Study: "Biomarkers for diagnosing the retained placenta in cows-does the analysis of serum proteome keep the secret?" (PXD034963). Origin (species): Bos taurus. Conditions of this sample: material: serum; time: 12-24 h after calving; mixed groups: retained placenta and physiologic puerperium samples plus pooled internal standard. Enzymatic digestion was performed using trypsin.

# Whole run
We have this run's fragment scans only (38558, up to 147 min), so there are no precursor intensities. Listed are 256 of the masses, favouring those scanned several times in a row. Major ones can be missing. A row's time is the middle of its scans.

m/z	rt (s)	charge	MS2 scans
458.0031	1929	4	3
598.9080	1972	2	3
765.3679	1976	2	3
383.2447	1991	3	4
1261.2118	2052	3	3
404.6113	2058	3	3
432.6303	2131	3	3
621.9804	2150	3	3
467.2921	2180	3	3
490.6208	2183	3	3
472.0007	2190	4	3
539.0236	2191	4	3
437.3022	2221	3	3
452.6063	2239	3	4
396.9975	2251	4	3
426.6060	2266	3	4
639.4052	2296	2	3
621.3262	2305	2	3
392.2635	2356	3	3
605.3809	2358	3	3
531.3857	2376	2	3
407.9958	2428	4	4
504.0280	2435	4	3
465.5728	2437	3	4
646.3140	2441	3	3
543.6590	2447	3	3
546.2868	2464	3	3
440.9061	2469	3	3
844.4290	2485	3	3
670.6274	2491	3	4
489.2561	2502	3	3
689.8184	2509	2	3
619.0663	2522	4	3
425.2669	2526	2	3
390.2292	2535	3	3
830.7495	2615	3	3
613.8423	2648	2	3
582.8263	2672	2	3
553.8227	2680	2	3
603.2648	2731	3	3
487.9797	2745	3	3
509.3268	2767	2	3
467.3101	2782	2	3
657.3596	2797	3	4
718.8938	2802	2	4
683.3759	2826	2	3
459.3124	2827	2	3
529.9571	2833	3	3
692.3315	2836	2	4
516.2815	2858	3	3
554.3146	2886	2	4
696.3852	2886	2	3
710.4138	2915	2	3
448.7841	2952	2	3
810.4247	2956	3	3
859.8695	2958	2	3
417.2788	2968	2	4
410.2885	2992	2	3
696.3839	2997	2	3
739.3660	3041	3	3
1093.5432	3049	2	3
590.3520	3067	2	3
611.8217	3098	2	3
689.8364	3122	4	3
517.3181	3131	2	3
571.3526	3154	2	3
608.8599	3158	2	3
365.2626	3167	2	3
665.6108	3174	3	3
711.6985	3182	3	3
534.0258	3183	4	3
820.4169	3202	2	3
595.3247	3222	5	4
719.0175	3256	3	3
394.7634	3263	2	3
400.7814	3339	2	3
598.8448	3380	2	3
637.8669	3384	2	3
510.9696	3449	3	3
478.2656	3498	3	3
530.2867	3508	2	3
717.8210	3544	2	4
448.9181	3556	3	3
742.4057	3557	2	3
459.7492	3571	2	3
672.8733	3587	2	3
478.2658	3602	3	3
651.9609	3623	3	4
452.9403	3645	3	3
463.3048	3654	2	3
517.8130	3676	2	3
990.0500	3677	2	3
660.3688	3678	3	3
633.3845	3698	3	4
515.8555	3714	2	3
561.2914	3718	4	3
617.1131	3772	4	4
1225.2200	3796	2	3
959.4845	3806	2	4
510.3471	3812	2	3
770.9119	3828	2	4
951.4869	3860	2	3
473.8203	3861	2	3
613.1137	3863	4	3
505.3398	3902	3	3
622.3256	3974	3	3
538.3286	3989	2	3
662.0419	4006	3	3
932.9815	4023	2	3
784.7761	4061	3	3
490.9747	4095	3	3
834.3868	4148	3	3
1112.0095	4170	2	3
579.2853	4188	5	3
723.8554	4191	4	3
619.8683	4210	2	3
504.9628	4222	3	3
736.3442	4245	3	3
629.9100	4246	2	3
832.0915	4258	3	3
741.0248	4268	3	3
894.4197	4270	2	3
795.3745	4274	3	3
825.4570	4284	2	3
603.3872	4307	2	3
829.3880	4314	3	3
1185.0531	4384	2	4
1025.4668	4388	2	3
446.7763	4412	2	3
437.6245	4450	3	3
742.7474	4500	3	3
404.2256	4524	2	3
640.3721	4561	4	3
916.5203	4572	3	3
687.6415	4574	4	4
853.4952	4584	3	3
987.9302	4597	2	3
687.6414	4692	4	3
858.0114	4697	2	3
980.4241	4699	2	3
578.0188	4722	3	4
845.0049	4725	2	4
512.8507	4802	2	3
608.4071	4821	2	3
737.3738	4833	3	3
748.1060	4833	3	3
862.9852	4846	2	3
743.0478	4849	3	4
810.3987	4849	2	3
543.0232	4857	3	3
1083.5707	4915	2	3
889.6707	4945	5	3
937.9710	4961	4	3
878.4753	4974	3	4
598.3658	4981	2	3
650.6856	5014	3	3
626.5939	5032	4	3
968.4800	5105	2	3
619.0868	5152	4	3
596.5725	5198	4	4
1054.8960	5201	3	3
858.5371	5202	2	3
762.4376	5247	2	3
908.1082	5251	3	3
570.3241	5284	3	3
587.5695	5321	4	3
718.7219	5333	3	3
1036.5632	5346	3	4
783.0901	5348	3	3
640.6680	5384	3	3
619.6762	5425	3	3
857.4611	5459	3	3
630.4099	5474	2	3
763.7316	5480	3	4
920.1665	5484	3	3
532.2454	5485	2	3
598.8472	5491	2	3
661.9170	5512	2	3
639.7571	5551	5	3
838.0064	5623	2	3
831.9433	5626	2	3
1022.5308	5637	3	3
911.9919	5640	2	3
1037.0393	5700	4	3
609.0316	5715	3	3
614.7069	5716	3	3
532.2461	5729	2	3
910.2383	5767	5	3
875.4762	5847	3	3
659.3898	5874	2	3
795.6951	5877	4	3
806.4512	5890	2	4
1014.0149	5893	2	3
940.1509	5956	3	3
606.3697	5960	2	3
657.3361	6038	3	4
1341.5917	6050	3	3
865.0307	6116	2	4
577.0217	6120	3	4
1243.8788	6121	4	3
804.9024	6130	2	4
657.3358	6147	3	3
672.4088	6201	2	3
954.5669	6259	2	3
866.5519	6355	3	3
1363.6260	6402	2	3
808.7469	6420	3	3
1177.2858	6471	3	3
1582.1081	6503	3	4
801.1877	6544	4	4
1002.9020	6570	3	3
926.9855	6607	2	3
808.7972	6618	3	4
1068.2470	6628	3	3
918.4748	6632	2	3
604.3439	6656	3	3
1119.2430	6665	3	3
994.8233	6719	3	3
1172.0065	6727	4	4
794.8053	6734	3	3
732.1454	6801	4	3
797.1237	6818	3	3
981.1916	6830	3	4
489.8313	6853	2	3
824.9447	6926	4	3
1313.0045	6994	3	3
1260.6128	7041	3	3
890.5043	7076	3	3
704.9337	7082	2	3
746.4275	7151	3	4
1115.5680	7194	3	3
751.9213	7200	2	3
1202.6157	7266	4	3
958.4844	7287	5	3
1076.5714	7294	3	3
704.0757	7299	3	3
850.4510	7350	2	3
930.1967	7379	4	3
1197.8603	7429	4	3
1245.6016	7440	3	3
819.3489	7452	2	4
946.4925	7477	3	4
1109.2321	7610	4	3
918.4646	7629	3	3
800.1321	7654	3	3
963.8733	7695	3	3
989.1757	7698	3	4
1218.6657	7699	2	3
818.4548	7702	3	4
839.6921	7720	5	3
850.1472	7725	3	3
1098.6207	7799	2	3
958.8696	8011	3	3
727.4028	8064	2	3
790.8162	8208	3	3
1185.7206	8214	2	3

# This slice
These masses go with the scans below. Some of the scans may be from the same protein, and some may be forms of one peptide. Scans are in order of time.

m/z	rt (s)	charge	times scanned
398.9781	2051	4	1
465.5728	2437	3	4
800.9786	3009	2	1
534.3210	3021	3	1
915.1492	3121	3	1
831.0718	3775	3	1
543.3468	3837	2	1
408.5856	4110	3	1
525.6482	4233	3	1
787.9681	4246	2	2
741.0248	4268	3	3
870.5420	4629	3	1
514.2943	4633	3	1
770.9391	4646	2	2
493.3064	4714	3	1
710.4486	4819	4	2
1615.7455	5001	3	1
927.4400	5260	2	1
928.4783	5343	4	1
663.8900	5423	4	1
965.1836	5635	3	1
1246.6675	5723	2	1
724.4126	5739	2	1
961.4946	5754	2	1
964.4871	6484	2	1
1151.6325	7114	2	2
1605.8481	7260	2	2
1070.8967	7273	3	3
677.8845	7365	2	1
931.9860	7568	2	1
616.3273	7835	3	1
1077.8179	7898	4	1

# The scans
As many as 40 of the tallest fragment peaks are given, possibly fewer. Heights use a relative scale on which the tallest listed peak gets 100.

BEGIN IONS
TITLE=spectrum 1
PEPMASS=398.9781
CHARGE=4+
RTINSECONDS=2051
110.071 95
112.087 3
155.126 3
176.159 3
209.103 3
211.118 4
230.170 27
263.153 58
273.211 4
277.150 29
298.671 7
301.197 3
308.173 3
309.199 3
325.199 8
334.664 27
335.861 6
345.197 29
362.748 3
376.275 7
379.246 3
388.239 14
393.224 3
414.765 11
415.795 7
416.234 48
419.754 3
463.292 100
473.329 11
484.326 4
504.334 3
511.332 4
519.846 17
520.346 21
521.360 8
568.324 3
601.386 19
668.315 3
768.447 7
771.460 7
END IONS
Peak labels: 110.071 = H immonium, 112.087 = R-NH3 immonium, 209.103 = internal AH, 230.170 = tag ion, 277.150 = b3++, 301.197 = y4++, 309.199 = y7+++, 325.199 = internal PAR, 334.664 = b4++, 345.197 = b1, 376.275 = y1, 379.246 = y5++, 388.239 = a2, 393.224 = y9+++, 414.765 = y6++, 416.234 = b2, 463.292 = y7++, 504.334 = y3, 601.386 = y4, 668.315 = b4
Putative peptide: [TMT6plex]-DAHDPARPGAK[TMT6plex]
Estimated probability: 0.99
Protein: Alpha-2-macroglobulin (A2M, Q7SIH1)

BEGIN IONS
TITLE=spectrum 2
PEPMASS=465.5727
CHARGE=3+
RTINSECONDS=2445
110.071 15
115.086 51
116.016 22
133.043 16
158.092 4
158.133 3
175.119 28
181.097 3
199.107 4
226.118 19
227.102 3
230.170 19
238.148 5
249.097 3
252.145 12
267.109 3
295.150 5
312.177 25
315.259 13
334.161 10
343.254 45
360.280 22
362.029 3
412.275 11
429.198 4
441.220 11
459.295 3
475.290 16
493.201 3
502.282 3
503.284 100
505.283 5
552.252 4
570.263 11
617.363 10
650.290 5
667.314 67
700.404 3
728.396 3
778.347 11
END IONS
Peak labels: 110.071 = H immonium, 133.043 = C(cam) immonium, 158.092 = y1-NH3, 175.119 = y1, 199.107 = internal PE-CO, 226.118 = internal PQ, 227.102 = internal PE, 230.170 = tag ion, 249.097 = internal EH-H2O, 267.109 = internal EH, 295.150 = y2-NH3, 312.177 = y2, 315.259 = a1, 334.161 = y5++, 343.254 = b1, 441.220 = y3, 475.290 = a2, 493.201 = internal PEEH, 503.284 = b2, 552.252 = y4-H2O, 570.263 = y4, 650.290 = y5-NH3, 667.314 = y5, 700.404 = a4, 728.396 = b4, 778.347 = y6-NH3
Putative peptide: [TMT6plex]-IC[Carbamidomethyl]PQPEEHR
Estimated probability: 0.99
Protein: Alpha-2-macroglobulin (A2M, Q7SIH1)

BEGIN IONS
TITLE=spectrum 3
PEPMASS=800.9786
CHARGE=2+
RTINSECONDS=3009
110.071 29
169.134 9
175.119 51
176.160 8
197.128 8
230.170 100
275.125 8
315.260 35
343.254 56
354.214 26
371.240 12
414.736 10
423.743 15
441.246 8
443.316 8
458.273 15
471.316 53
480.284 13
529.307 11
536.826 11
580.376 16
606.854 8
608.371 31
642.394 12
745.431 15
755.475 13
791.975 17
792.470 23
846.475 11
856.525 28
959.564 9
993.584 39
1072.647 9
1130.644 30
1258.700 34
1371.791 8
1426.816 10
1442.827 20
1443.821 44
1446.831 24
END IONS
Peak labels: 110.071 = H immonium, 169.134 = internal PV-CO, 175.119 = y1, 197.128 = internal PV, 230.170 = tag ion, 275.125 = internal HH, 315.260 = a1, 343.254 = b1, 354.214 = y3-NH3, 371.240 = y3, 441.246 = y4-NH3, 443.316 = a2, 458.273 = y4, 471.316 = b2, 480.284 = b6++, 529.307 = y5, 536.826 = b7++, 580.376 = a3, 606.854 = b9-H2O++, 608.371 = b3, 642.394 = y6, 745.431 = b4, 755.475 = y7, 791.975 = parent-H2O++, 792.470 = parent-NH3++, 846.475 = b5, 856.525 = y8, 959.564 = b6, 993.584 = y9, 1072.647 = b7, 1130.644 = y10, 1258.700 = y11
Putative peptide: [TMT6plex]-IQHHTLLASPVR
Estimated probability: 0.99
Protein: Alpha-2-macroglobulin (A2M, Q7SIH1)

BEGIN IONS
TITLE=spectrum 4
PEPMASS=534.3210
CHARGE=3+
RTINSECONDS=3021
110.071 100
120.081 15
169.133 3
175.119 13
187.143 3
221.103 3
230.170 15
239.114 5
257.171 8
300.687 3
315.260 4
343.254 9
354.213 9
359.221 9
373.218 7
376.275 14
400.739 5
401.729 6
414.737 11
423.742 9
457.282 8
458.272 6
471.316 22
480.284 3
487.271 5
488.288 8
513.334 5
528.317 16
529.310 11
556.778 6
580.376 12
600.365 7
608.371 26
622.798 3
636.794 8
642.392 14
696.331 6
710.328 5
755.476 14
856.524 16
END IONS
Same neutral mass as scan 3, at another charge and at about the same time. The peaks in common include scan 3's b3, b6++, y1, y4, y5, y6, y7 and y8.
Peak labels: 110.071 = H immonium, 175.119 = y1, 221.103 = internal HT-H2O, 230.170 = tag ion, 239.114 = internal HT, 315.260 = a1, 343.254 = b1, 354.213 = y3-NH3, 373.218 = b4++, 414.737 = b5-H2O++, 423.742 = b5++, 458.272 = y4, 471.316 = b2, 480.284 = b6++, 488.288 = y9-H2O++, 528.317 = parent-H2O+++, 529.310 = y5, 580.376 = a3, 608.371 = b3, 642.392 = y6, 755.476 = y7, 856.524 = y8
Putative peptide: [TMT6plex]-IQHHTLLASPVR
Estimated probability: 0.99
Protein: Alpha-2-macroglobulin (A2M, Q7SIH1)

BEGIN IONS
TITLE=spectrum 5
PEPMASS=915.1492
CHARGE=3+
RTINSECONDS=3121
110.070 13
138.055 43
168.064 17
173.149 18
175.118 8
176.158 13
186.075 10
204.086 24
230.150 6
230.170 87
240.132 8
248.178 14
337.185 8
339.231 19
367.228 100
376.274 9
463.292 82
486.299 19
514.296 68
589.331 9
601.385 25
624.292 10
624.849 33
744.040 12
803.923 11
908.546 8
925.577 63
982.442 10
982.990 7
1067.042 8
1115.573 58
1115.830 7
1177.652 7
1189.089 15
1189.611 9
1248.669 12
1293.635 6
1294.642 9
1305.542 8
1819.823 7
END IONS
Compared with scan 1, the neutral mass is about 1150.54 Da heavier. Recurring here: scan 1's y1, y4 and y7++.
Peak labels: 110.070 = H immonium, 230.170 = tag ion, 240.132 = internal PAA, 337.185 = internal PPAA, 339.231 = a1, 367.228 = b1, 376.274 = y1, 463.292 = y7++, 486.299 = a2, 514.296 = b2, 589.331 = y9++, 601.385 = y4, 624.849 = y10++, 803.923 = y14++, 908.546 = y7-NH3, 925.577 = y7, 982.990 = y18++, 1067.042 = y20++, 1115.573 = y21++, 1177.652 = y9, 1189.089 = y22++, 1248.669 = y10
Putative peptide: [TMT6plex]-HFPPAAATDTAADAHDPARPGAK[TMT6plex]
Estimated probability: 0.90
Protein: Alpha-2-macroglobulin (A2M, Q7SIH1)

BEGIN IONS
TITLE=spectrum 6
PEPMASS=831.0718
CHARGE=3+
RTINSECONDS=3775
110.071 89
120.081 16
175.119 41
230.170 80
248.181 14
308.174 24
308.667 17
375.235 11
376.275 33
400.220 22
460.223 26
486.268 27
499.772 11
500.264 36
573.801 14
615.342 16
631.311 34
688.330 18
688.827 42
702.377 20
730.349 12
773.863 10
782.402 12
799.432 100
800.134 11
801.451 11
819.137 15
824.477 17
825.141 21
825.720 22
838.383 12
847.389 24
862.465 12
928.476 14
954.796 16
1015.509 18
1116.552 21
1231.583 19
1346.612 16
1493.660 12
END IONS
Peak labels: 110.071 = H immonium, 120.081 = F immonium, 175.119 = y1, 230.170 = tag ion, 308.174 = b3++, 375.235 = y3, 400.220 = y7++, 486.268 = y4-H2O, 499.772 = b6++, 615.342 = b3, 688.330 = b9++, 702.377 = y6, 730.349 = b10-NH3++, 773.863 = b11-NH3++, 782.402 = y7-NH3, 799.432 = y7, 838.383 = b12-NH3++, 928.476 = y8, 1015.509 = y9, 1116.552 = y10, 1231.583 = y11, 1346.612 = y12, 1493.660 = y13
Putative peptide: [TMT6plex]-NRDFVHFDDTSEPPTETVR
Estimated probability: 0.99
Protein: Alpha-2-macroglobulin (A2M, Q7SIH1)

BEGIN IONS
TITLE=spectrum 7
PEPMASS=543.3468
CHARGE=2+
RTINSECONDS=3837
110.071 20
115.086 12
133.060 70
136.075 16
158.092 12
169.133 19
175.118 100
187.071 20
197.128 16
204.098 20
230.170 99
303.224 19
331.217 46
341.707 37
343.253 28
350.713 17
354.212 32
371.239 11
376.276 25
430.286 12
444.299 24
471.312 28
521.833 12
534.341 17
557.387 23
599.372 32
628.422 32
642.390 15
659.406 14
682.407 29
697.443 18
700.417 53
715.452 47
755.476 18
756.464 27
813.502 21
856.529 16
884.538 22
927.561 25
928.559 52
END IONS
Against scan 4, this peptide measures about 515.26 Da lighter. The peaks in common include that scan's y1, y6 and y7.
Peak labels: 158.092 = y1-NH3, 175.118 = y1, 230.170 = tag ion, 303.224 = a1, 331.217 = b1, 354.212 = y3-NH3, 371.239 = y3, 444.299 = b2, 534.341 = parent-H2O++, 557.387 = b3, 628.422 = b4, 642.390 = y6, 697.443 = b5-H2O, 715.452 = b5, 755.476 = y7
Putative peptide: [TMT6plex]-TLLASPVR
Estimated probability: 0.99
Protein: Alpha-2-macroglobulin (A2M, Q7SIH1)

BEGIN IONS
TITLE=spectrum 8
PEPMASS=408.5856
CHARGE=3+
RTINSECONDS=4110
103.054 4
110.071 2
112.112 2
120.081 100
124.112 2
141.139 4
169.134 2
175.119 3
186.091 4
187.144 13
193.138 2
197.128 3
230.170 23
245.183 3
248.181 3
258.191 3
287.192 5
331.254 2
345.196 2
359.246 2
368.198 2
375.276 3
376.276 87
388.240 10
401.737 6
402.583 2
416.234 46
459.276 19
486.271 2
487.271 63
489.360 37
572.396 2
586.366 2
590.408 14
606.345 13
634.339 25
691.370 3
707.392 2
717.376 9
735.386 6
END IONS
Peak labels: 120.081 = F immonium, 230.170 = tag ion, 245.183 = y2++, 287.192 = b1, 359.246 = y1-NH3, 376.276 = y1, 388.240 = a2, 402.583 = parent-H2O+++, 416.234 = b2, 459.276 = a3, 487.271 = b3, 489.360 = y2, 572.396 = y3-H2O, 590.408 = y3, 606.345 = a4, 634.339 = b4, 707.392 = a5, 717.376 = b5-H2O, 735.386 = b5
Putative peptide: [TMT6plex]-GEAFTLK[TMT6plex]
Estimated probability: 0.99
Protein: Alpha-2-macroglobulin (A2M, Q7SIH1)

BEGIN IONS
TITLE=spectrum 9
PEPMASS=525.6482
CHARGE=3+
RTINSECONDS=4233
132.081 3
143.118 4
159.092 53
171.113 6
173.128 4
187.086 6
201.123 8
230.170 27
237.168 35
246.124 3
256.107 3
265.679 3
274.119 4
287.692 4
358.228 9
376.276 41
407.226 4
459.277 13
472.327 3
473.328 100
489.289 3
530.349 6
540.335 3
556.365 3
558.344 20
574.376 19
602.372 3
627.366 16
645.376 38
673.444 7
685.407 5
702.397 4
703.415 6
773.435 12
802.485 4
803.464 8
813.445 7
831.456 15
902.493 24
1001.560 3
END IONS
Peak labels: 143.118 = internal AV-CO, 159.092 = W immonium, 171.113 = internal AV, 173.128 = internal TV-CO, 201.123 = internal TV, 230.170 = tag ion, 237.168 = y2++, 246.124 = internal SW-CO, 256.107 = internal SW-H2O, 274.119 = internal SW, 287.692 = y3++, 358.228 = b1, 376.276 = y1, 459.277 = b2, 473.328 = y2, 530.349 = a3, 540.335 = b3-H2O, 556.365 = y3-H2O, 558.344 = b3, 574.376 = y3, 627.366 = b4-H2O, 645.376 = b4, 673.444 = y4, 803.464 = a5, 813.445 = b5-H2O, 831.456 = b5, 902.493 = b6, 1001.560 = b7
Putative peptide: [TMT6plex]-QTVSWAVTPK[TMT6plex]
Estimated probability: 0.99
Protein: Alpha-2-macroglobulin (A2M, Q7SIH1)

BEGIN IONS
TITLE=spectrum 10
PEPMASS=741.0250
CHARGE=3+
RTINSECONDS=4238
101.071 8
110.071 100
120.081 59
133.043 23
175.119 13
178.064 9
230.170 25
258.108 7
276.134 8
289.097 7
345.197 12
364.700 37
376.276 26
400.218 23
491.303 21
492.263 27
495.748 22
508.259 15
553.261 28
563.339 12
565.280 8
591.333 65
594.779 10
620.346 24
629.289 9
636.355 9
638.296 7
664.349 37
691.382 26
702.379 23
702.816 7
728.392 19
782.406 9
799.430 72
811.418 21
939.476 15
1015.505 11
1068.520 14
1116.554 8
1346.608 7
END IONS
Relative to scan 6, the neutral mass is about 270.14 Da lighter. Shared peaks include scan 6's y1, y6, y7, y7++, y9, y10 and y12. Shifted by that mass, divided by the ion's charge: that scan's b3 to 345.197 (b1 here), b6++ to 364.700 (b4++ here), b9++ to 553.261 (b7++ here).
Peak labels: 110.071 = H immonium, 120.081 = F immonium, 175.119 = y1, 230.170 = tag ion, 345.197 = b1, 364.700 = b4++, 400.218 = y7++, 492.263 = b2, 495.748 = b6++, 508.259 = y9++, 553.261 = b7++, 563.339 = a3, 591.333 = b3, 594.779 = b8-H2O++, 638.296 = b9-H2O++, 702.379 = y6, 702.816 = b10-H2O++, 728.392 = b4, 782.406 = y7-NH3, 799.430 = y7, 1015.505 = y9, 1116.554 = y10, 1346.608 = y12
Putative peptide: [TMT6plex]-DFVHFDDTSEPPTETVR
Estimated probability: 0.99
Protein: Alpha-2-macroglobulin (A2M, Q7SIH1)

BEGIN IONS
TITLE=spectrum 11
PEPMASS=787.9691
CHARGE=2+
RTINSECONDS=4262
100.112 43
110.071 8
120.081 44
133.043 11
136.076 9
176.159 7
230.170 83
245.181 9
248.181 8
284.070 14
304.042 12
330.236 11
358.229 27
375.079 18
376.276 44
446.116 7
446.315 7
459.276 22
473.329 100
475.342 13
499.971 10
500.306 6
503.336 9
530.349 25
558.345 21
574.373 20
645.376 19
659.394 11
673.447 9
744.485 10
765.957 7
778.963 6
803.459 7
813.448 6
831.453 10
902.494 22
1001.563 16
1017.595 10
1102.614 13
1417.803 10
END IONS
The same neutral mass as scan 9, at another charge and at about the same time. Shared peaks include that scan's b4, b5, b6, b7, y1, y2, y3 and y4.
Peak labels: 230.170 = tag ion, 330.236 = a1, 358.229 = b1, 376.276 = y1, 459.276 = b2, 473.329 = y2, 530.349 = a3, 558.345 = b3, 574.373 = y3, 645.376 = b4, 673.447 = y4, 744.485 = y5, 778.963 = parent-H2O++, 803.459 = a5, 813.448 = b5-H2O, 831.453 = b5, 902.494 = b6, 1001.563 = b7, 1017.595 = y7, 1102.614 = b8
Putative peptide: [TMT6plex]-QTVSWAVTPK[TMT6plex]
Estimated probability: 0.99
Protein: Alpha-2-macroglobulin (A2M, Q7SIH1)

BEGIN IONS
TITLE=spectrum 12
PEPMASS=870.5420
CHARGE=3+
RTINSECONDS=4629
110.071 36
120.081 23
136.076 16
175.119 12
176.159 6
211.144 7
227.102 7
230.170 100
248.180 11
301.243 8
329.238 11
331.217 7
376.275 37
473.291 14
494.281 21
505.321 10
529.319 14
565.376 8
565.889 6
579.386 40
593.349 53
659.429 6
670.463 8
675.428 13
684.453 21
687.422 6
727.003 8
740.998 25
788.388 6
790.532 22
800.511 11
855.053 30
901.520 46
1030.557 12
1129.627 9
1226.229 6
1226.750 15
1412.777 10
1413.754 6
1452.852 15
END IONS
Peak labels: 211.144 = internal PL, 227.102 = internal EP, 230.170 = tag ion, 376.275 = y1, 473.291 = b2, 505.321 = y2, 579.386 = b6++, 659.429 = a4, 675.428 = y4, 684.453 = b8++, 687.422 = b4, 740.998 = b9++, 790.532 = b10++, 800.511 = b5, 855.053 = b11++, 901.520 = y6, 1030.557 = y7, 1129.627 = y8, 1452.852 = y11
Putative peptide: [TMT6plex]-KDTIIK[TMT6plex]PLLVEPEGLEK[TMT6plex]
Estimated probability: 0.60
Close rivals: K[TMT6plex]DTIIK[TMT6plex]PLLVEPEGLEK[TMT6plex] (prob. 0.40)
Positional isomers that this scan does not fully resolve.
Protein: Alpha-2-macroglobulin (A2M, Q7SIH1)

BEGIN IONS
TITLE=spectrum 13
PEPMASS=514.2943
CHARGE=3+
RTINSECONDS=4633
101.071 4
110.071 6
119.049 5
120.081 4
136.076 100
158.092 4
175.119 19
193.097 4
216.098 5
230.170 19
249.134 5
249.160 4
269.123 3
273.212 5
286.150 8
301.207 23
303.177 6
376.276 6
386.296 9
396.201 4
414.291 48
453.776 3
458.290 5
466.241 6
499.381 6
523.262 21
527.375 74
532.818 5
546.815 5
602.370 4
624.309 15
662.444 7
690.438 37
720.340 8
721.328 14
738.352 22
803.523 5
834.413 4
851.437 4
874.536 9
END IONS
Peak labels: 101.071 = Q immonium, 136.076 = Y immonium, 158.092 = y1-NH3, 175.119 = y1, 216.098 = internal NT, 230.170 = tag ion, 273.212 = a1, 286.150 = y2-NH3, 301.207 = b1, 303.177 = y2, 386.296 = a2, 414.291 = b2, 466.241 = y3, 499.381 = a3, 523.262 = y4, 527.375 = b3, 624.309 = y5, 662.444 = a4, 690.438 = b4, 720.340 = y6-H2O, 721.328 = y6-NH3, 738.352 = y6, 803.523 = b5, 834.413 = y7-NH3, 851.437 = y7
Putative peptide: [TMT6plex]-AILYLNTGYQR
Estimated probability: 0.99
Protein: Alpha-2-macroglobulin (A2M, Q7SIH1)

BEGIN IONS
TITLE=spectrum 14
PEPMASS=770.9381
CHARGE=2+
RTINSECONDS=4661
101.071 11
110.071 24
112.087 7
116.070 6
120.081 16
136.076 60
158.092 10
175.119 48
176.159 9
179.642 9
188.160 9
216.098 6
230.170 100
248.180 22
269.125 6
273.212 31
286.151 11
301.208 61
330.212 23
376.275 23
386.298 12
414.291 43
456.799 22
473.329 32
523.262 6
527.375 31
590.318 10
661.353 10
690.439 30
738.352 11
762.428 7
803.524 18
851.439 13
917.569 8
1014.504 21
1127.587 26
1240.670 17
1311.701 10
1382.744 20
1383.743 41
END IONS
Same neutral mass as scan 13, at another charge and at about the same time. The peaks in common include that scan's b2, b3, b4, b5, y1, y4, y6 and y7.
Peak labels: 101.071 = Q immonium, 112.087 = R-NH3 immonium, 136.076 = Y immonium, 158.092 = y1-NH3, 175.119 = y1, 216.098 = internal NT, 230.170 = tag ion, 273.212 = a1, 286.151 = y2-NH3, 301.208 = b1, 386.298 = a2, 414.291 = b2, 523.262 = y4, 527.375 = b3, 690.439 = b4, 738.352 = y6, 762.428 = parent-NH3++, 803.524 = b5, 851.439 = y7, 917.569 = b6, 1014.504 = y8, 1127.587 = y9, 1240.670 = y10
Putative peptide: [TMT6plex]-AILYLNTGYQR
Estimated probability: 0.99
Protein: Alpha-2-macroglobulin (A2M, Q7SIH1)

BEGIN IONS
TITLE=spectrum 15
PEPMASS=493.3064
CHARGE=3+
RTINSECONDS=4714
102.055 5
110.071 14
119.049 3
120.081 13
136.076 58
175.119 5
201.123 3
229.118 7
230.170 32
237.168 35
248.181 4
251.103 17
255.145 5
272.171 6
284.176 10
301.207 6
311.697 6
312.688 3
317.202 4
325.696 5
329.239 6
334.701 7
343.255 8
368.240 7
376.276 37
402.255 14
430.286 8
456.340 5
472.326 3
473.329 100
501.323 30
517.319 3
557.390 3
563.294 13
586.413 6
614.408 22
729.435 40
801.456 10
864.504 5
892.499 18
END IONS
Peak labels: 136.076 = Y immonium, 201.123 = internal TV, 229.118 = internal LN[Deamidated], 230.170 = tag ion, 237.168 = y2++, 301.207 = b1, 376.276 = y1, 402.255 = b2, 473.329 = y2, 501.323 = b3, 586.413 = y3, 614.408 = b4, 729.435 = b5, 864.504 = y5, 892.499 = b6
Putative peptide: [TMT6plex]-ATVLN[Deamidated]YLPK[TMT6plex]
Estimated probability: 0.99
Protein: Alpha-2-macroglobulin (A2M, Q7SIH1)

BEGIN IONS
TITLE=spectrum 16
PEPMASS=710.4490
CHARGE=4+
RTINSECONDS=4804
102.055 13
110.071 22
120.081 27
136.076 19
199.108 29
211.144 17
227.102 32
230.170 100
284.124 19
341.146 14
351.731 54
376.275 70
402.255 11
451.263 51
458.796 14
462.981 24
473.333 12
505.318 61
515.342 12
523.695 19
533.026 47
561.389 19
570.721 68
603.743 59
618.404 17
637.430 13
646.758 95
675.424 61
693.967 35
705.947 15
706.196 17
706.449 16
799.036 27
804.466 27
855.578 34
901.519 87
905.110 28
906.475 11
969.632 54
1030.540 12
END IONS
Peak labels: 102.055 = E immonium, 199.108 = internal EP-CO, 211.144 = internal PL, 227.102 = internal EP, 230.170 = tag ion, 284.124 = internal PEG, 351.731 = b2++, 376.275 = y1, 402.255 = b3++, 451.263 = y6++, 458.796 = b4++, 462.981 = b6+++, 505.318 = y2, 515.342 = b5++, 533.026 = b8+++, 570.721 = b9+++, 603.743 = b10+++, 618.404 = y3, 646.758 = b11+++, 675.424 = y4, 693.967 = b6++, 705.947 = parent-H2O++++, 706.196 = parent-NH3++++, 706.449 = parent-NH3++++ M+1, 799.036 = b8++, 804.466 = y5, 855.578 = b9++, 901.519 = y6, 905.110 = b10++, 969.632 = b11++
Putative peptide: [TMT6plex]-K[TMT6plex]DTIIK[TMT6plex]PLLVEPEGLEK[TMT6plex]
Estimated probability: 0.99
Protein: Alpha-2-macroglobulin (A2M, Q7SIH1)

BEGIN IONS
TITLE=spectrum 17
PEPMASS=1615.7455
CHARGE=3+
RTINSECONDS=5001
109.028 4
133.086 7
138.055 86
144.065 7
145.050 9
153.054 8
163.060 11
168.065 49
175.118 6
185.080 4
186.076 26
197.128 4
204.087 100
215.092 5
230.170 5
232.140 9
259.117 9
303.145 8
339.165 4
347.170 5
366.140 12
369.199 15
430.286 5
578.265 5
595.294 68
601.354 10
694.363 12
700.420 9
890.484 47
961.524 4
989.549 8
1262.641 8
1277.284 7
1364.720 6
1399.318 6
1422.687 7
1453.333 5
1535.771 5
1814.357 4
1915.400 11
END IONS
Peak labels: none made
Putative peptide: no peptide assigned

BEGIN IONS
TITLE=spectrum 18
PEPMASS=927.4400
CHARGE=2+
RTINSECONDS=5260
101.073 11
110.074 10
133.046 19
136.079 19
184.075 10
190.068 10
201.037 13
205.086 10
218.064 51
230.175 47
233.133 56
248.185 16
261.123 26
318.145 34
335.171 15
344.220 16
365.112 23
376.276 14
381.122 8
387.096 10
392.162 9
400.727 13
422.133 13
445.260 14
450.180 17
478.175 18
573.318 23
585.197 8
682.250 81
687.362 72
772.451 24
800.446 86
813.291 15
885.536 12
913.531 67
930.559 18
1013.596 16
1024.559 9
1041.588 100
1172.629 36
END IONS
Peak labels: 261.123 = internal PY, 318.145 = internal PYG, 365.112 = y3, 381.122 = internal YGC[Carbamidomethyl], 392.162 = internal MPY, 422.133 = y4, 445.260 = b2, 478.175 = internal PYGC[Carbamidomethyl], 573.318 = b3, 585.197 = y5, 682.250 = y6, 687.362 = b4, 772.451 = a5, 800.446 = b5, 813.291 = y7, 885.536 = a6, 913.531 = b6, 1013.596 = a7, 1024.559 = b7-NH3, 1041.588 = b7, 1172.629 = b8
Putative peptide: [TMT6plex]-NTQNLLQMPYGC[Carbamidomethyl]GE
Estimated probability: 0.99
Protein: Alpha-2-macroglobulin (A2M, Q7SIH1)

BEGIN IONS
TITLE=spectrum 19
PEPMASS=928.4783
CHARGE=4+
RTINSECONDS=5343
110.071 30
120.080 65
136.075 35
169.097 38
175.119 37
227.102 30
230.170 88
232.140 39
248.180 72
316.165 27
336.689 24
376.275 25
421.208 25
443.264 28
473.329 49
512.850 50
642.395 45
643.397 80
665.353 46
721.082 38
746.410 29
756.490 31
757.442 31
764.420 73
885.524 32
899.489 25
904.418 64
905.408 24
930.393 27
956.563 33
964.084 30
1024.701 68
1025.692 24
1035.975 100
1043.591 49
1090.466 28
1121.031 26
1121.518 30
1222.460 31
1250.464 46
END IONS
Peak labels: 120.080 = F immonium, 136.075 = Y immonium, 175.119 = y1, 230.170 = tag ion, 232.140 = y2, 316.165 = internal PAF, 643.397 = b4, 756.490 = b5, 885.524 = b6, 956.563 = b7, 1043.591 = b8
Putative peptide: [TMT6plex]-VSVQLEASPAFLAVPEK[TMT6plex]EQETYC[Carbamidomethyl]IC[Carbamidomethyl]GNGR
Estimated probability: 0.90
Protein: Alpha-2-macroglobulin (A2M, Q7SIH1)

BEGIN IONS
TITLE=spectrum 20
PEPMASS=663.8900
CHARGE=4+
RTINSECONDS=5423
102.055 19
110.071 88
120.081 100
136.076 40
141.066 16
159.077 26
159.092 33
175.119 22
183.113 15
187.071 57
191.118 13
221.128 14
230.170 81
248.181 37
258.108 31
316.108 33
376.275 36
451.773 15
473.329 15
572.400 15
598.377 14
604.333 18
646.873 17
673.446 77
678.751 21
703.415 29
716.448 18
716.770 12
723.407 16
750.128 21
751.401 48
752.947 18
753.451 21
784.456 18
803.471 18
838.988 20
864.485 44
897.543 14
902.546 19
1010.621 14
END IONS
Peak labels: 102.055 = E immonium, 120.081 = F immonium, 136.076 = Y immonium, 159.077 = a2, 175.119 = y1, 187.071 = b2, 230.170 = tag ion, 258.108 = b3, 451.773 = y5++, 572.400 = internal TLK[TMT6plex], 646.873 = y8++, 678.751 = y13+++, 703.415 = y9++, 716.448 = y14+++, 750.128 = y15+++, 752.947 = y10++, 753.451 = y10++ M+1, 803.471 = y11++, 838.988 = y12++, 902.546 = y5
Putative peptide: GEAFTLK[TMT6plex]ATVLNYLPK[TMT6plex]C[Carbamidomethyl]IR
Estimated probability: 0.99
Protein: Alpha-2-macroglobulin (A2M, Q7SIH1)

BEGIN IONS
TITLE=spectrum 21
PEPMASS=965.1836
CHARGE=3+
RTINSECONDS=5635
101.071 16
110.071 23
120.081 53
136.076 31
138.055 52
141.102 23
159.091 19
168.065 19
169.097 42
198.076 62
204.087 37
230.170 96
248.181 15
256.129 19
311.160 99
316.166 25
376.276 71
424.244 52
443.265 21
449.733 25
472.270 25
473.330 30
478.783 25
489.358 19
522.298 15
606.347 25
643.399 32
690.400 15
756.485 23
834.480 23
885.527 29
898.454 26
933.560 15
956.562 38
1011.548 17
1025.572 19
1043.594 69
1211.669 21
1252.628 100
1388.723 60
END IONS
Compared with scan 19, this peptide measures about 817.36 Da lighter. Recurring here: scan 19's b4, b5, b6, b7 and b8.
Peak labels: 101.071 = Q immonium, 120.081 = F immonium, 136.076 = Y immonium, 230.170 = tag ion, 256.129 = internal ASP, 316.166 = internal PAF, 643.399 = b4, 756.485 = b5, 885.527 = b6, 956.562 = b7, 1043.594 = b8, 1252.628 = y8
Putative peptide: [TMT6plex]-VSVQLEASPAFLAVPEK[TMT6plex]EQETY
Estimated probability: 0.90
Protein: Alpha-2-macroglobulin (A2M, Q7SIH1)

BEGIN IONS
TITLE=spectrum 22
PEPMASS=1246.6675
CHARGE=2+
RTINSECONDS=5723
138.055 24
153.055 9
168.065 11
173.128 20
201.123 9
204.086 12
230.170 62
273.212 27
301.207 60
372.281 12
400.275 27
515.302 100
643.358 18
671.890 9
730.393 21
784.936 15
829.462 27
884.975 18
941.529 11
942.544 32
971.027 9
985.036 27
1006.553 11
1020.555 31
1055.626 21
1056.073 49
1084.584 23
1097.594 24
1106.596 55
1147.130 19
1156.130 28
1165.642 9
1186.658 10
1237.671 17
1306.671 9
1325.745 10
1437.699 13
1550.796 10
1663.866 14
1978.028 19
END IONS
Peak labels: 173.128 = internal LS-CO, 201.123 = internal LS, 230.170 = tag ion, 273.212 = a1, 301.207 = b1, 372.281 = a2, 400.275 = b2, 515.302 = b3, 643.358 = b4, 671.890 = b10++, 730.393 = b5, 784.936 = b12++, 829.462 = b6, 884.975 = b14++, 942.544 = b7, 985.036 = b16++, 1020.555 = b17++, 1055.626 = b8, 1056.073 = b18++, 1097.594 = b19-H2O++, 1106.596 = b19++, 1147.130 = b20-H2O++, 1156.130 = b20++, 1186.658 = b9, 1237.671 = parent-H2O++, 1306.671 = y12, 1325.745 = b10-NH3, 1437.699 = y13, 1550.796 = y14, 1663.866 = y15, 1978.028 = y18
Putative peptide: [TMT6plex]-AVDQSVLLMRPEAELSAATVY
Estimated probability: 0.99
Protein: Alpha-2-macroglobulin (A2M, Q7SIH1)

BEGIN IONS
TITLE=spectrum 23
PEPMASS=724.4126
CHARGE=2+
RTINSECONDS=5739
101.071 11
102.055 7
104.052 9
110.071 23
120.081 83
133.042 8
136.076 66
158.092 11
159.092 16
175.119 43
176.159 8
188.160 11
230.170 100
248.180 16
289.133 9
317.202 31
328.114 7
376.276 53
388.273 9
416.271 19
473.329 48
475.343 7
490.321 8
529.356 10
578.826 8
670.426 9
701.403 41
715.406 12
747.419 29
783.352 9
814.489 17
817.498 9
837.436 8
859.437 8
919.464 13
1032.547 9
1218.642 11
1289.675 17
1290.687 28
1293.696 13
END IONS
Peak labels: 104.052 = M immonium, 158.092 = y1-NH3, 175.119 = y1, 230.170 = tag ion, 289.133 = y2-NH3, 317.202 = b1, 388.273 = a2, 416.271 = b2, 529.356 = b3, 701.403 = b5, 715.406 = parent-H2O++, 747.419 = y7, 814.489 = b6, 919.464 = y9, 1032.547 = y10
Putative peptide: [TMT6plex]-SVLGDILGSAMR
Estimated probability: 0.99
Protein: Alpha-2-macroglobulin (A2M, Q7SIH1)

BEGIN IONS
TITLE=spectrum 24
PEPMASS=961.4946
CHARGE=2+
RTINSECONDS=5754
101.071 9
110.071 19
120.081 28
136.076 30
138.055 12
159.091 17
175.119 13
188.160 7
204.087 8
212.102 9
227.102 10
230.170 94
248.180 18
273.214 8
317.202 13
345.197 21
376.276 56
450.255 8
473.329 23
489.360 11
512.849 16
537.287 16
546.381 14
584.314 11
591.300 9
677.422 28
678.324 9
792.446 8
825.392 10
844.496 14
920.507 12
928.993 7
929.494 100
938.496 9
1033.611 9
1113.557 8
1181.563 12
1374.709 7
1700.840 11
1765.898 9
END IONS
Peak labels: 101.071 = Q immonium, 120.081 = F immonium, 136.076 = Y immonium, 230.170 = tag ion, 317.202 = a1, 345.197 = b1, 376.276 = y1, 489.360 = y2, 546.381 = y3, 591.300 = b3-CH4SO, 677.422 = y4, 678.324 = b4-CH4SO, 792.446 = y5, 825.392 = b5-CH4SO, 920.507 = y6, 929.494 = parent-CH4SO++, 1181.563 = b8-CH4SO
Putative peptide: [TMT6plex]-DM[Oxidation]YSFLQDMGLK[TMT6plex]
Estimated probability: 0.99
Protein: Alpha-2-macroglobulin (A2M, Q7SIH1)

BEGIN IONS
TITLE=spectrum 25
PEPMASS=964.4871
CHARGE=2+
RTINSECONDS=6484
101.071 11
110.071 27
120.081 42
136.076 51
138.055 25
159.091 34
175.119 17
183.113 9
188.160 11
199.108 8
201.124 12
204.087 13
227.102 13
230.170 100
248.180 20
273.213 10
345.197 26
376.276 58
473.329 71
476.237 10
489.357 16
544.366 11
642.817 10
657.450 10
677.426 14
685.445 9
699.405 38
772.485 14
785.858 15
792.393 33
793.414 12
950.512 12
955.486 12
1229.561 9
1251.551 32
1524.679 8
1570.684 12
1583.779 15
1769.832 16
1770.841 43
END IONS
Peak labels: 101.071 = Q immonium, 120.081 = F immonium, 136.076 = Y immonium, 230.170 = tag ion, 345.197 = b1, 376.276 = y1, 476.237 = b2, 489.357 = y2, 677.426 = y4, 792.393 = y11++, 955.486 = parent-H2O++, 1251.551 = b8, 1583.779 = y11
Putative peptide: [TMT6plex]-DMYSFLQDMGLK[TMT6plex] plus a sodium ion in place of a proton (+21.982 Da), site not determined
Estimated probability: 0.40
Protein: Alpha-2-macroglobulin (A2M, Q7SIH1), if the peptide is right

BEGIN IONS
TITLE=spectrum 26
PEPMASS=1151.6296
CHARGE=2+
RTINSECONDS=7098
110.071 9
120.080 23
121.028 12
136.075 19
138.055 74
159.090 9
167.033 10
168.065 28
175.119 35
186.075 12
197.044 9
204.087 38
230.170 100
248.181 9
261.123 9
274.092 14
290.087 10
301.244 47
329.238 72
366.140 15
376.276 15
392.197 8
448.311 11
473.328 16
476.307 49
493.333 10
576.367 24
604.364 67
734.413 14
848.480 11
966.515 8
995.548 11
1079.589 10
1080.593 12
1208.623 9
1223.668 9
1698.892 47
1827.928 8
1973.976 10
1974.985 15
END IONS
Peak labels: 120.080 = F immonium, 136.075 = Y immonium, 175.119 = y1, 230.170 = tag ion, 261.123 = internal PY, 301.244 = a1, 329.238 = b1, 392.197 = internal PFF, 448.311 = a2, 476.307 = b2, 576.367 = a3, 604.364 = b3, 734.413 = y6, 848.480 = b5, 966.515 = y8, 995.548 = b6, 1079.589 = y9, 1080.593 = y9 M+1, 1208.623 = y10, 1223.668 = b8, 1698.892 = y14
Putative peptide: [TMT6plex]-VFQPFFVELTMPYSVIR
Estimated probability: 0.99
Protein: Alpha-2-macroglobulin (A2M, Q7SIH1)

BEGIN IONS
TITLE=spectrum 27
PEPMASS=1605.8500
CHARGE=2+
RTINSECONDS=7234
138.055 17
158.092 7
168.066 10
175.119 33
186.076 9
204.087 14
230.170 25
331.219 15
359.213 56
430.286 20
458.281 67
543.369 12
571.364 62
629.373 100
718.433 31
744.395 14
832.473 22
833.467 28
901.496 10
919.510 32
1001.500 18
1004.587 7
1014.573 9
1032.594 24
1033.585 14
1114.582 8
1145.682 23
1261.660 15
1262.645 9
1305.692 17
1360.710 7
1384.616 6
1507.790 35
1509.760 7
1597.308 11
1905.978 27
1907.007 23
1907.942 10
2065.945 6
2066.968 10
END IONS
Peak labels: 158.092 = y1-NH3, 175.119 = y1, 230.170 = tag ion, 331.219 = a1, 359.213 = b1, 430.286 = a2, 458.281 = b2, 543.369 = a3, 571.364 = b3, 629.373 = y6, 718.433 = b4, 744.395 = y7, 832.473 = b5, 901.496 = b6-H2O, 919.510 = b6, 1001.500 = y10, 1014.573 = b7-H2O, 1032.594 = b7, 1114.582 = y11, 1145.682 = b8, 1261.660 = y12, 1305.692 = b9, 1360.710 = y13, 1507.790 = y14, 1597.308 = parent-NH3++, 1905.978 = y18
Putative peptide: [TMT6plex]-EVIFNSLLC[Carbamidomethyl]PSVDFVFLGAEDGGQVLR
Estimated probability: 0.90
Protein: Alpha-2-macroglobulin (A2M, Q7SIH1)

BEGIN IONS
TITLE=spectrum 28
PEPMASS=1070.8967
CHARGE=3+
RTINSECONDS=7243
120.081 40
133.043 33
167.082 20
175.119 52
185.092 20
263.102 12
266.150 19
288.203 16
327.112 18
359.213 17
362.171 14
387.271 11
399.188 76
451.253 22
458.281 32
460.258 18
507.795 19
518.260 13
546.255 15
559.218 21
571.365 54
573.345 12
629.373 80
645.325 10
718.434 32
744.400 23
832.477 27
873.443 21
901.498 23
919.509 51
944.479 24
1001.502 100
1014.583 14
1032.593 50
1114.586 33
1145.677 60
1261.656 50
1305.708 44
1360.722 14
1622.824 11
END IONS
Same neutral mass as scan 27, at another charge and at about the same time. Recurring here: that scan's b9, y1, y6, y7, y10, y11, y12 and y13.
Peak labels: 120.081 = F immonium, 133.043 = C(cam) immonium, 167.082 = internal PS-H2O, 175.119 = y1, 185.092 = internal PS, 263.102 = internal DF, 288.203 = y2, 359.213 = b1, 362.171 = internal VDF, 387.271 = y3, 399.188 = internal PSVD, 458.281 = b2, 546.255 = internal PSVDF, 571.365 = b3, 629.373 = y6, 645.325 = internal PSVDFV, 718.434 = b4, 744.400 = y7, 832.477 = b5, 873.443 = y8, 901.498 = b6-H2O, 919.509 = b6, 944.479 = y9, 1001.502 = y10, 1014.583 = b7-H2O, 1032.593 = b7, 1114.586 = y11, 1145.677 = b8, 1261.656 = y12, 1305.708 = b9, 1360.722 = y13, 1622.824 = y15
Putative peptide: [TMT6plex]-EVIFNSLLC[Carbamidomethyl]PSVDFVFLGAEDGGQVLR
Estimated probability: 0.99
Protein: Alpha-2-macroglobulin (A2M, Q7SIH1)

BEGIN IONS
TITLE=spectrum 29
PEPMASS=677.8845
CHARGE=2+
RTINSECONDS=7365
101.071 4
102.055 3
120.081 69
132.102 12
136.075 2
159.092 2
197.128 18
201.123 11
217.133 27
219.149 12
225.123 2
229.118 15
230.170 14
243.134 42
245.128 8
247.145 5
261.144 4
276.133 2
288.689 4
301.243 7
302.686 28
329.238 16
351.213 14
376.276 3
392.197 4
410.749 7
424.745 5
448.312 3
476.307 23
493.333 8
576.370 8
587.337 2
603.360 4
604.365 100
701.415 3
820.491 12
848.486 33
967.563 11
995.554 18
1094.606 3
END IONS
Against scan 26, the neutral mass is about 947.49 Da lighter. Recurring here: scan 26's b1, b2, b3, b5 and b6. Moved by the same mass: that scan's y9 to 132.102 (y1 here).
Peak labels: 101.071 = Q immonium, 102.055 = E immonium, 120.081 = F immonium, 132.102 = y1, 201.123 = internal VE-CO, 217.133 = internal PF-CO, 219.149 = internal FV-CO, 229.118 = internal VE, 230.170 = tag ion, 243.134 = y2-H2O, 245.128 = internal PF, 247.145 = internal FV, 261.144 = y2, 276.133 = internal FQ, 301.243 = a1, 329.238 = b1, 392.197 = internal PFF, 448.312 = a2, 476.307 = b2, 576.370 = a3, 587.337 = b3-NH3, 604.365 = b3, 701.415 = b4, 820.491 = a5, 848.486 = b5, 967.563 = a6, 995.554 = b6
Putative peptide: [TMT6plex]-VFQPFFVEL
Estimated probability: 0.99
Protein: Alpha-2-macroglobulin (A2M, Q7SIH1)

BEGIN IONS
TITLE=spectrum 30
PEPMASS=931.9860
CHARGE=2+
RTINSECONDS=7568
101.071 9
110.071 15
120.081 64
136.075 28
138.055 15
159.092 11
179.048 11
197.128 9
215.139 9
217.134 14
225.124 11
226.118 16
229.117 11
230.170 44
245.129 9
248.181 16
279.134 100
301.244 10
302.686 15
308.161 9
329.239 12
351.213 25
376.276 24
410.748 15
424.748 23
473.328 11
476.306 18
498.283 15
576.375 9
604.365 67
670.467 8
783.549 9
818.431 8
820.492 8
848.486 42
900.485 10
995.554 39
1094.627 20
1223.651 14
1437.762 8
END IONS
Against scan 26, this peptide measures about 439.29 Da lighter. The peaks in common include that scan's b1, b2, b3, b5 and b6.
Peak labels: 101.071 = Q immonium, 120.081 = F immonium, 136.075 = Y immonium, 197.128 = internal LT-H2O, 215.139 = internal LT, 217.134 = internal PF-CO, 226.118 = internal QP, 229.117 = internal VE, 230.170 = tag ion, 245.129 = internal PF, 279.134 = y2, 301.244 = a1, 329.239 = b1, 476.306 = b2, 576.375 = a3, 604.365 = b3, 820.492 = a5, 848.486 = b5, 995.554 = b6, 1094.627 = b7
Putative peptide: [TMT6plex]-VFQPFFVELTM[Oxidation]PY
Estimated probability: 0.99
Protein: Alpha-2-macroglobulin (A2M, Q7SIH1)

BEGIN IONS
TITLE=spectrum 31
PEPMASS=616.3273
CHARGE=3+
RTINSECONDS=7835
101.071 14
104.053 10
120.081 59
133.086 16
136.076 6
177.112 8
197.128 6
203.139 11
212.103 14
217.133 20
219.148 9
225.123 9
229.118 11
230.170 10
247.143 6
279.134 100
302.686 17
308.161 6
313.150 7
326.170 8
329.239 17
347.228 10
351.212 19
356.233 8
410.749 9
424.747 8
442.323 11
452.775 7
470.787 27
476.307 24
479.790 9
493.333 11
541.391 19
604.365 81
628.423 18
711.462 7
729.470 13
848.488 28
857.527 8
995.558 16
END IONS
Relative to scan 30, the neutral mass is about 16.00 Da lighter. Recurring here: that scan's b1, b2, b3, b5, b6 and y2.
Peak labels: 101.071 = Q immonium, 104.053 = M immonium, 120.081 = F immonium, 136.076 = Y immonium, 219.148 = internal FV-CO, 229.118 = internal VE, 230.170 = tag ion, 247.143 = internal FV, 279.134 = y2, 329.239 = b1, 476.307 = b2, 604.365 = b3, 848.488 = b5, 995.558 = b6
Putative peptide: [TMT6plex]-VFQPFFVELTMPY
Estimated probability: 0.99
Protein: Alpha-2-macroglobulin (A2M, Q7SIH1)

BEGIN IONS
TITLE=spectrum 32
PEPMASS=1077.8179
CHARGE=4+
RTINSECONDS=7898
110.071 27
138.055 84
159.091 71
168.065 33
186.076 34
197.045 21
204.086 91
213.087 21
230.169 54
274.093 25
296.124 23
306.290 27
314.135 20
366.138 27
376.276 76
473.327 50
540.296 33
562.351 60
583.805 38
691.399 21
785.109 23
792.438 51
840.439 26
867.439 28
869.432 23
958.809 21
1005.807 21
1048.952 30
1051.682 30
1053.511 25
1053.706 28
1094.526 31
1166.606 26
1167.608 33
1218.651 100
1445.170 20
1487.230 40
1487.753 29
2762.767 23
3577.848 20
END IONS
Peak labels: 110.071 = H immonium, 159.091 = W immonium, 230.169 = tag ion, 296.124 = internal PDT-H2O, 314.135 = internal PDT, 376.276 = y1, 540.296 = b2, 562.351 = y2, 691.399 = y3, 792.438 = y4, 867.439 = b5, 1053.511 = b6, 1166.606 = b7, 1167.608 = b7 M+1, 1218.651 = y8
Putative peptide: [TMT6plex]-YFPETWIWDLVVVSSSGVHEVEVTVPDTITEWK[TMT6plex] isolated at M+2
Estimated probability: 0.90
Protein: Alpha-2-macroglobulin (A2M, Q7SIH1)

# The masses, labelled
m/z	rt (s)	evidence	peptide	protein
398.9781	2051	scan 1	[TMT6plex]-DAHDPARPGAK[TMT6plex]	A2M
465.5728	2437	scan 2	[TMT6plex]-IC[Carbamidomethyl]PQPEEHR	A2M
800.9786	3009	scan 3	[TMT6plex]-IQHHTLLASPVR	A2M
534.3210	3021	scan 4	[TMT6plex]-IQHHTLLASPVR	A2M
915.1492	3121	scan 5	[TMT6plex]-HFPPAAATDTAADAHDPARPGAK[TMT6plex]	A2M
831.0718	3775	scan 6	[TMT6plex]-NRDFVHFDDTSEPPTETVR	A2M
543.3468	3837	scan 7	[TMT6plex]-TLLASPVR	A2M
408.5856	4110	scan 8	[TMT6plex]-GEAFTLK[TMT6plex]	A2M
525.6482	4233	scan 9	[TMT6plex]-QTVSWAVTPK[TMT6plex]	A2M
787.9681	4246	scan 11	[TMT6plex]-QTVSWAVTPK[TMT6plex]	A2M
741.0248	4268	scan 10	[TMT6plex]-DFVHFDDTSEPPTETVR	A2M
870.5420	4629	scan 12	[TMT6plex]-KDTIIK[TMT6plex]PLLVEPEGLEK[TMT6plex] (site uncertain)	A2M
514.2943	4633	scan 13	[TMT6plex]-AILYLNTGYQR	A2M
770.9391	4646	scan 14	[TMT6plex]-AILYLNTGYQR	A2M
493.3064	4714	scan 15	[TMT6plex]-ATVLN[Deamidated]YLPK[TMT6plex]	A2M
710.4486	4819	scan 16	[TMT6plex]-K[TMT6plex]DTIIK[TMT6plex]PLLVEPEGLEK[TMT6plex]	A2M
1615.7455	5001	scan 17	unlabelled	-
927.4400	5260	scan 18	[TMT6plex]-NTQNLLQMPYGC[Carbamidomethyl]GE	A2M
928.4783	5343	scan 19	[TMT6plex]-VSVQLEASPAFLAVPEK[TMT6plex]EQETYC[Carbamidomethyl]IC[Carbamidomethyl]GNGR	A2M
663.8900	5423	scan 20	GEAFTLK[TMT6plex]ATVLNYLPK[TMT6plex]C[Carbamidomethyl]IR	A2M
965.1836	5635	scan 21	[TMT6plex]-VSVQLEASPAFLAVPEK[TMT6plex]EQETY	A2M
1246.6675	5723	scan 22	[TMT6plex]-AVDQSVLLMRPEAELSAATVY	A2M
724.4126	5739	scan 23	[TMT6plex]-SVLGDILGSAMR	A2M
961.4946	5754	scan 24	[TMT6plex]-DM[Oxidation]YSFLQDMGLK[TMT6plex]	A2M
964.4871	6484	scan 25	[TMT6plex]-DMYSFLQDMGLK[TMT6plex] and a sodium ion in place of a proton (+21.982 Da), position not fixed by the fragments (only a guess)	A2M, if the peptide is right
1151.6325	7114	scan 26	[TMT6plex]-VFQPFFVELTMPYSVIR	A2M
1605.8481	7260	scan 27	[TMT6plex]-EVIFNSLLC[Carbamidomethyl]PSVDFVFLGAEDGGQVLR	A2M
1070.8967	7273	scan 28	[TMT6plex]-EVIFNSLLC[Carbamidomethyl]PSVDFVFLGAEDGGQVLR	A2M
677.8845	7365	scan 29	[TMT6plex]-VFQPFFVEL	A2M
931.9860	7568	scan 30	[TMT6plex]-VFQPFFVELTM[Oxidation]PY	A2M
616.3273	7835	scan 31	[TMT6plex]-VFQPFFVELTMPY	A2M
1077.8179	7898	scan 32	[TMT6plex]-YFPETWIWDLVVVSSSGVHEVEVTVPDTITEWK[TMT6plex] isolated at M+2	A2M

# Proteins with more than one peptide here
- Scans 1, 2, 3, 4, 5, 6, 7, 8, 9, 10, 11, 12, 13, 14, 15, 16, 18, 19, 20, 21, 22, 23, 24, 26, 27, 28, 29, 30, 31 and 32: 24 peptides of Alpha-2-macroglobulin (A2M, Q7SIH1). These scans cover residues 599-619, 667-678, 690-710, 716-734, 736-768, 790-864, 897-963, 986-1011 and 1041-1051 of its 1510 residues. Scan 25 may belong here too.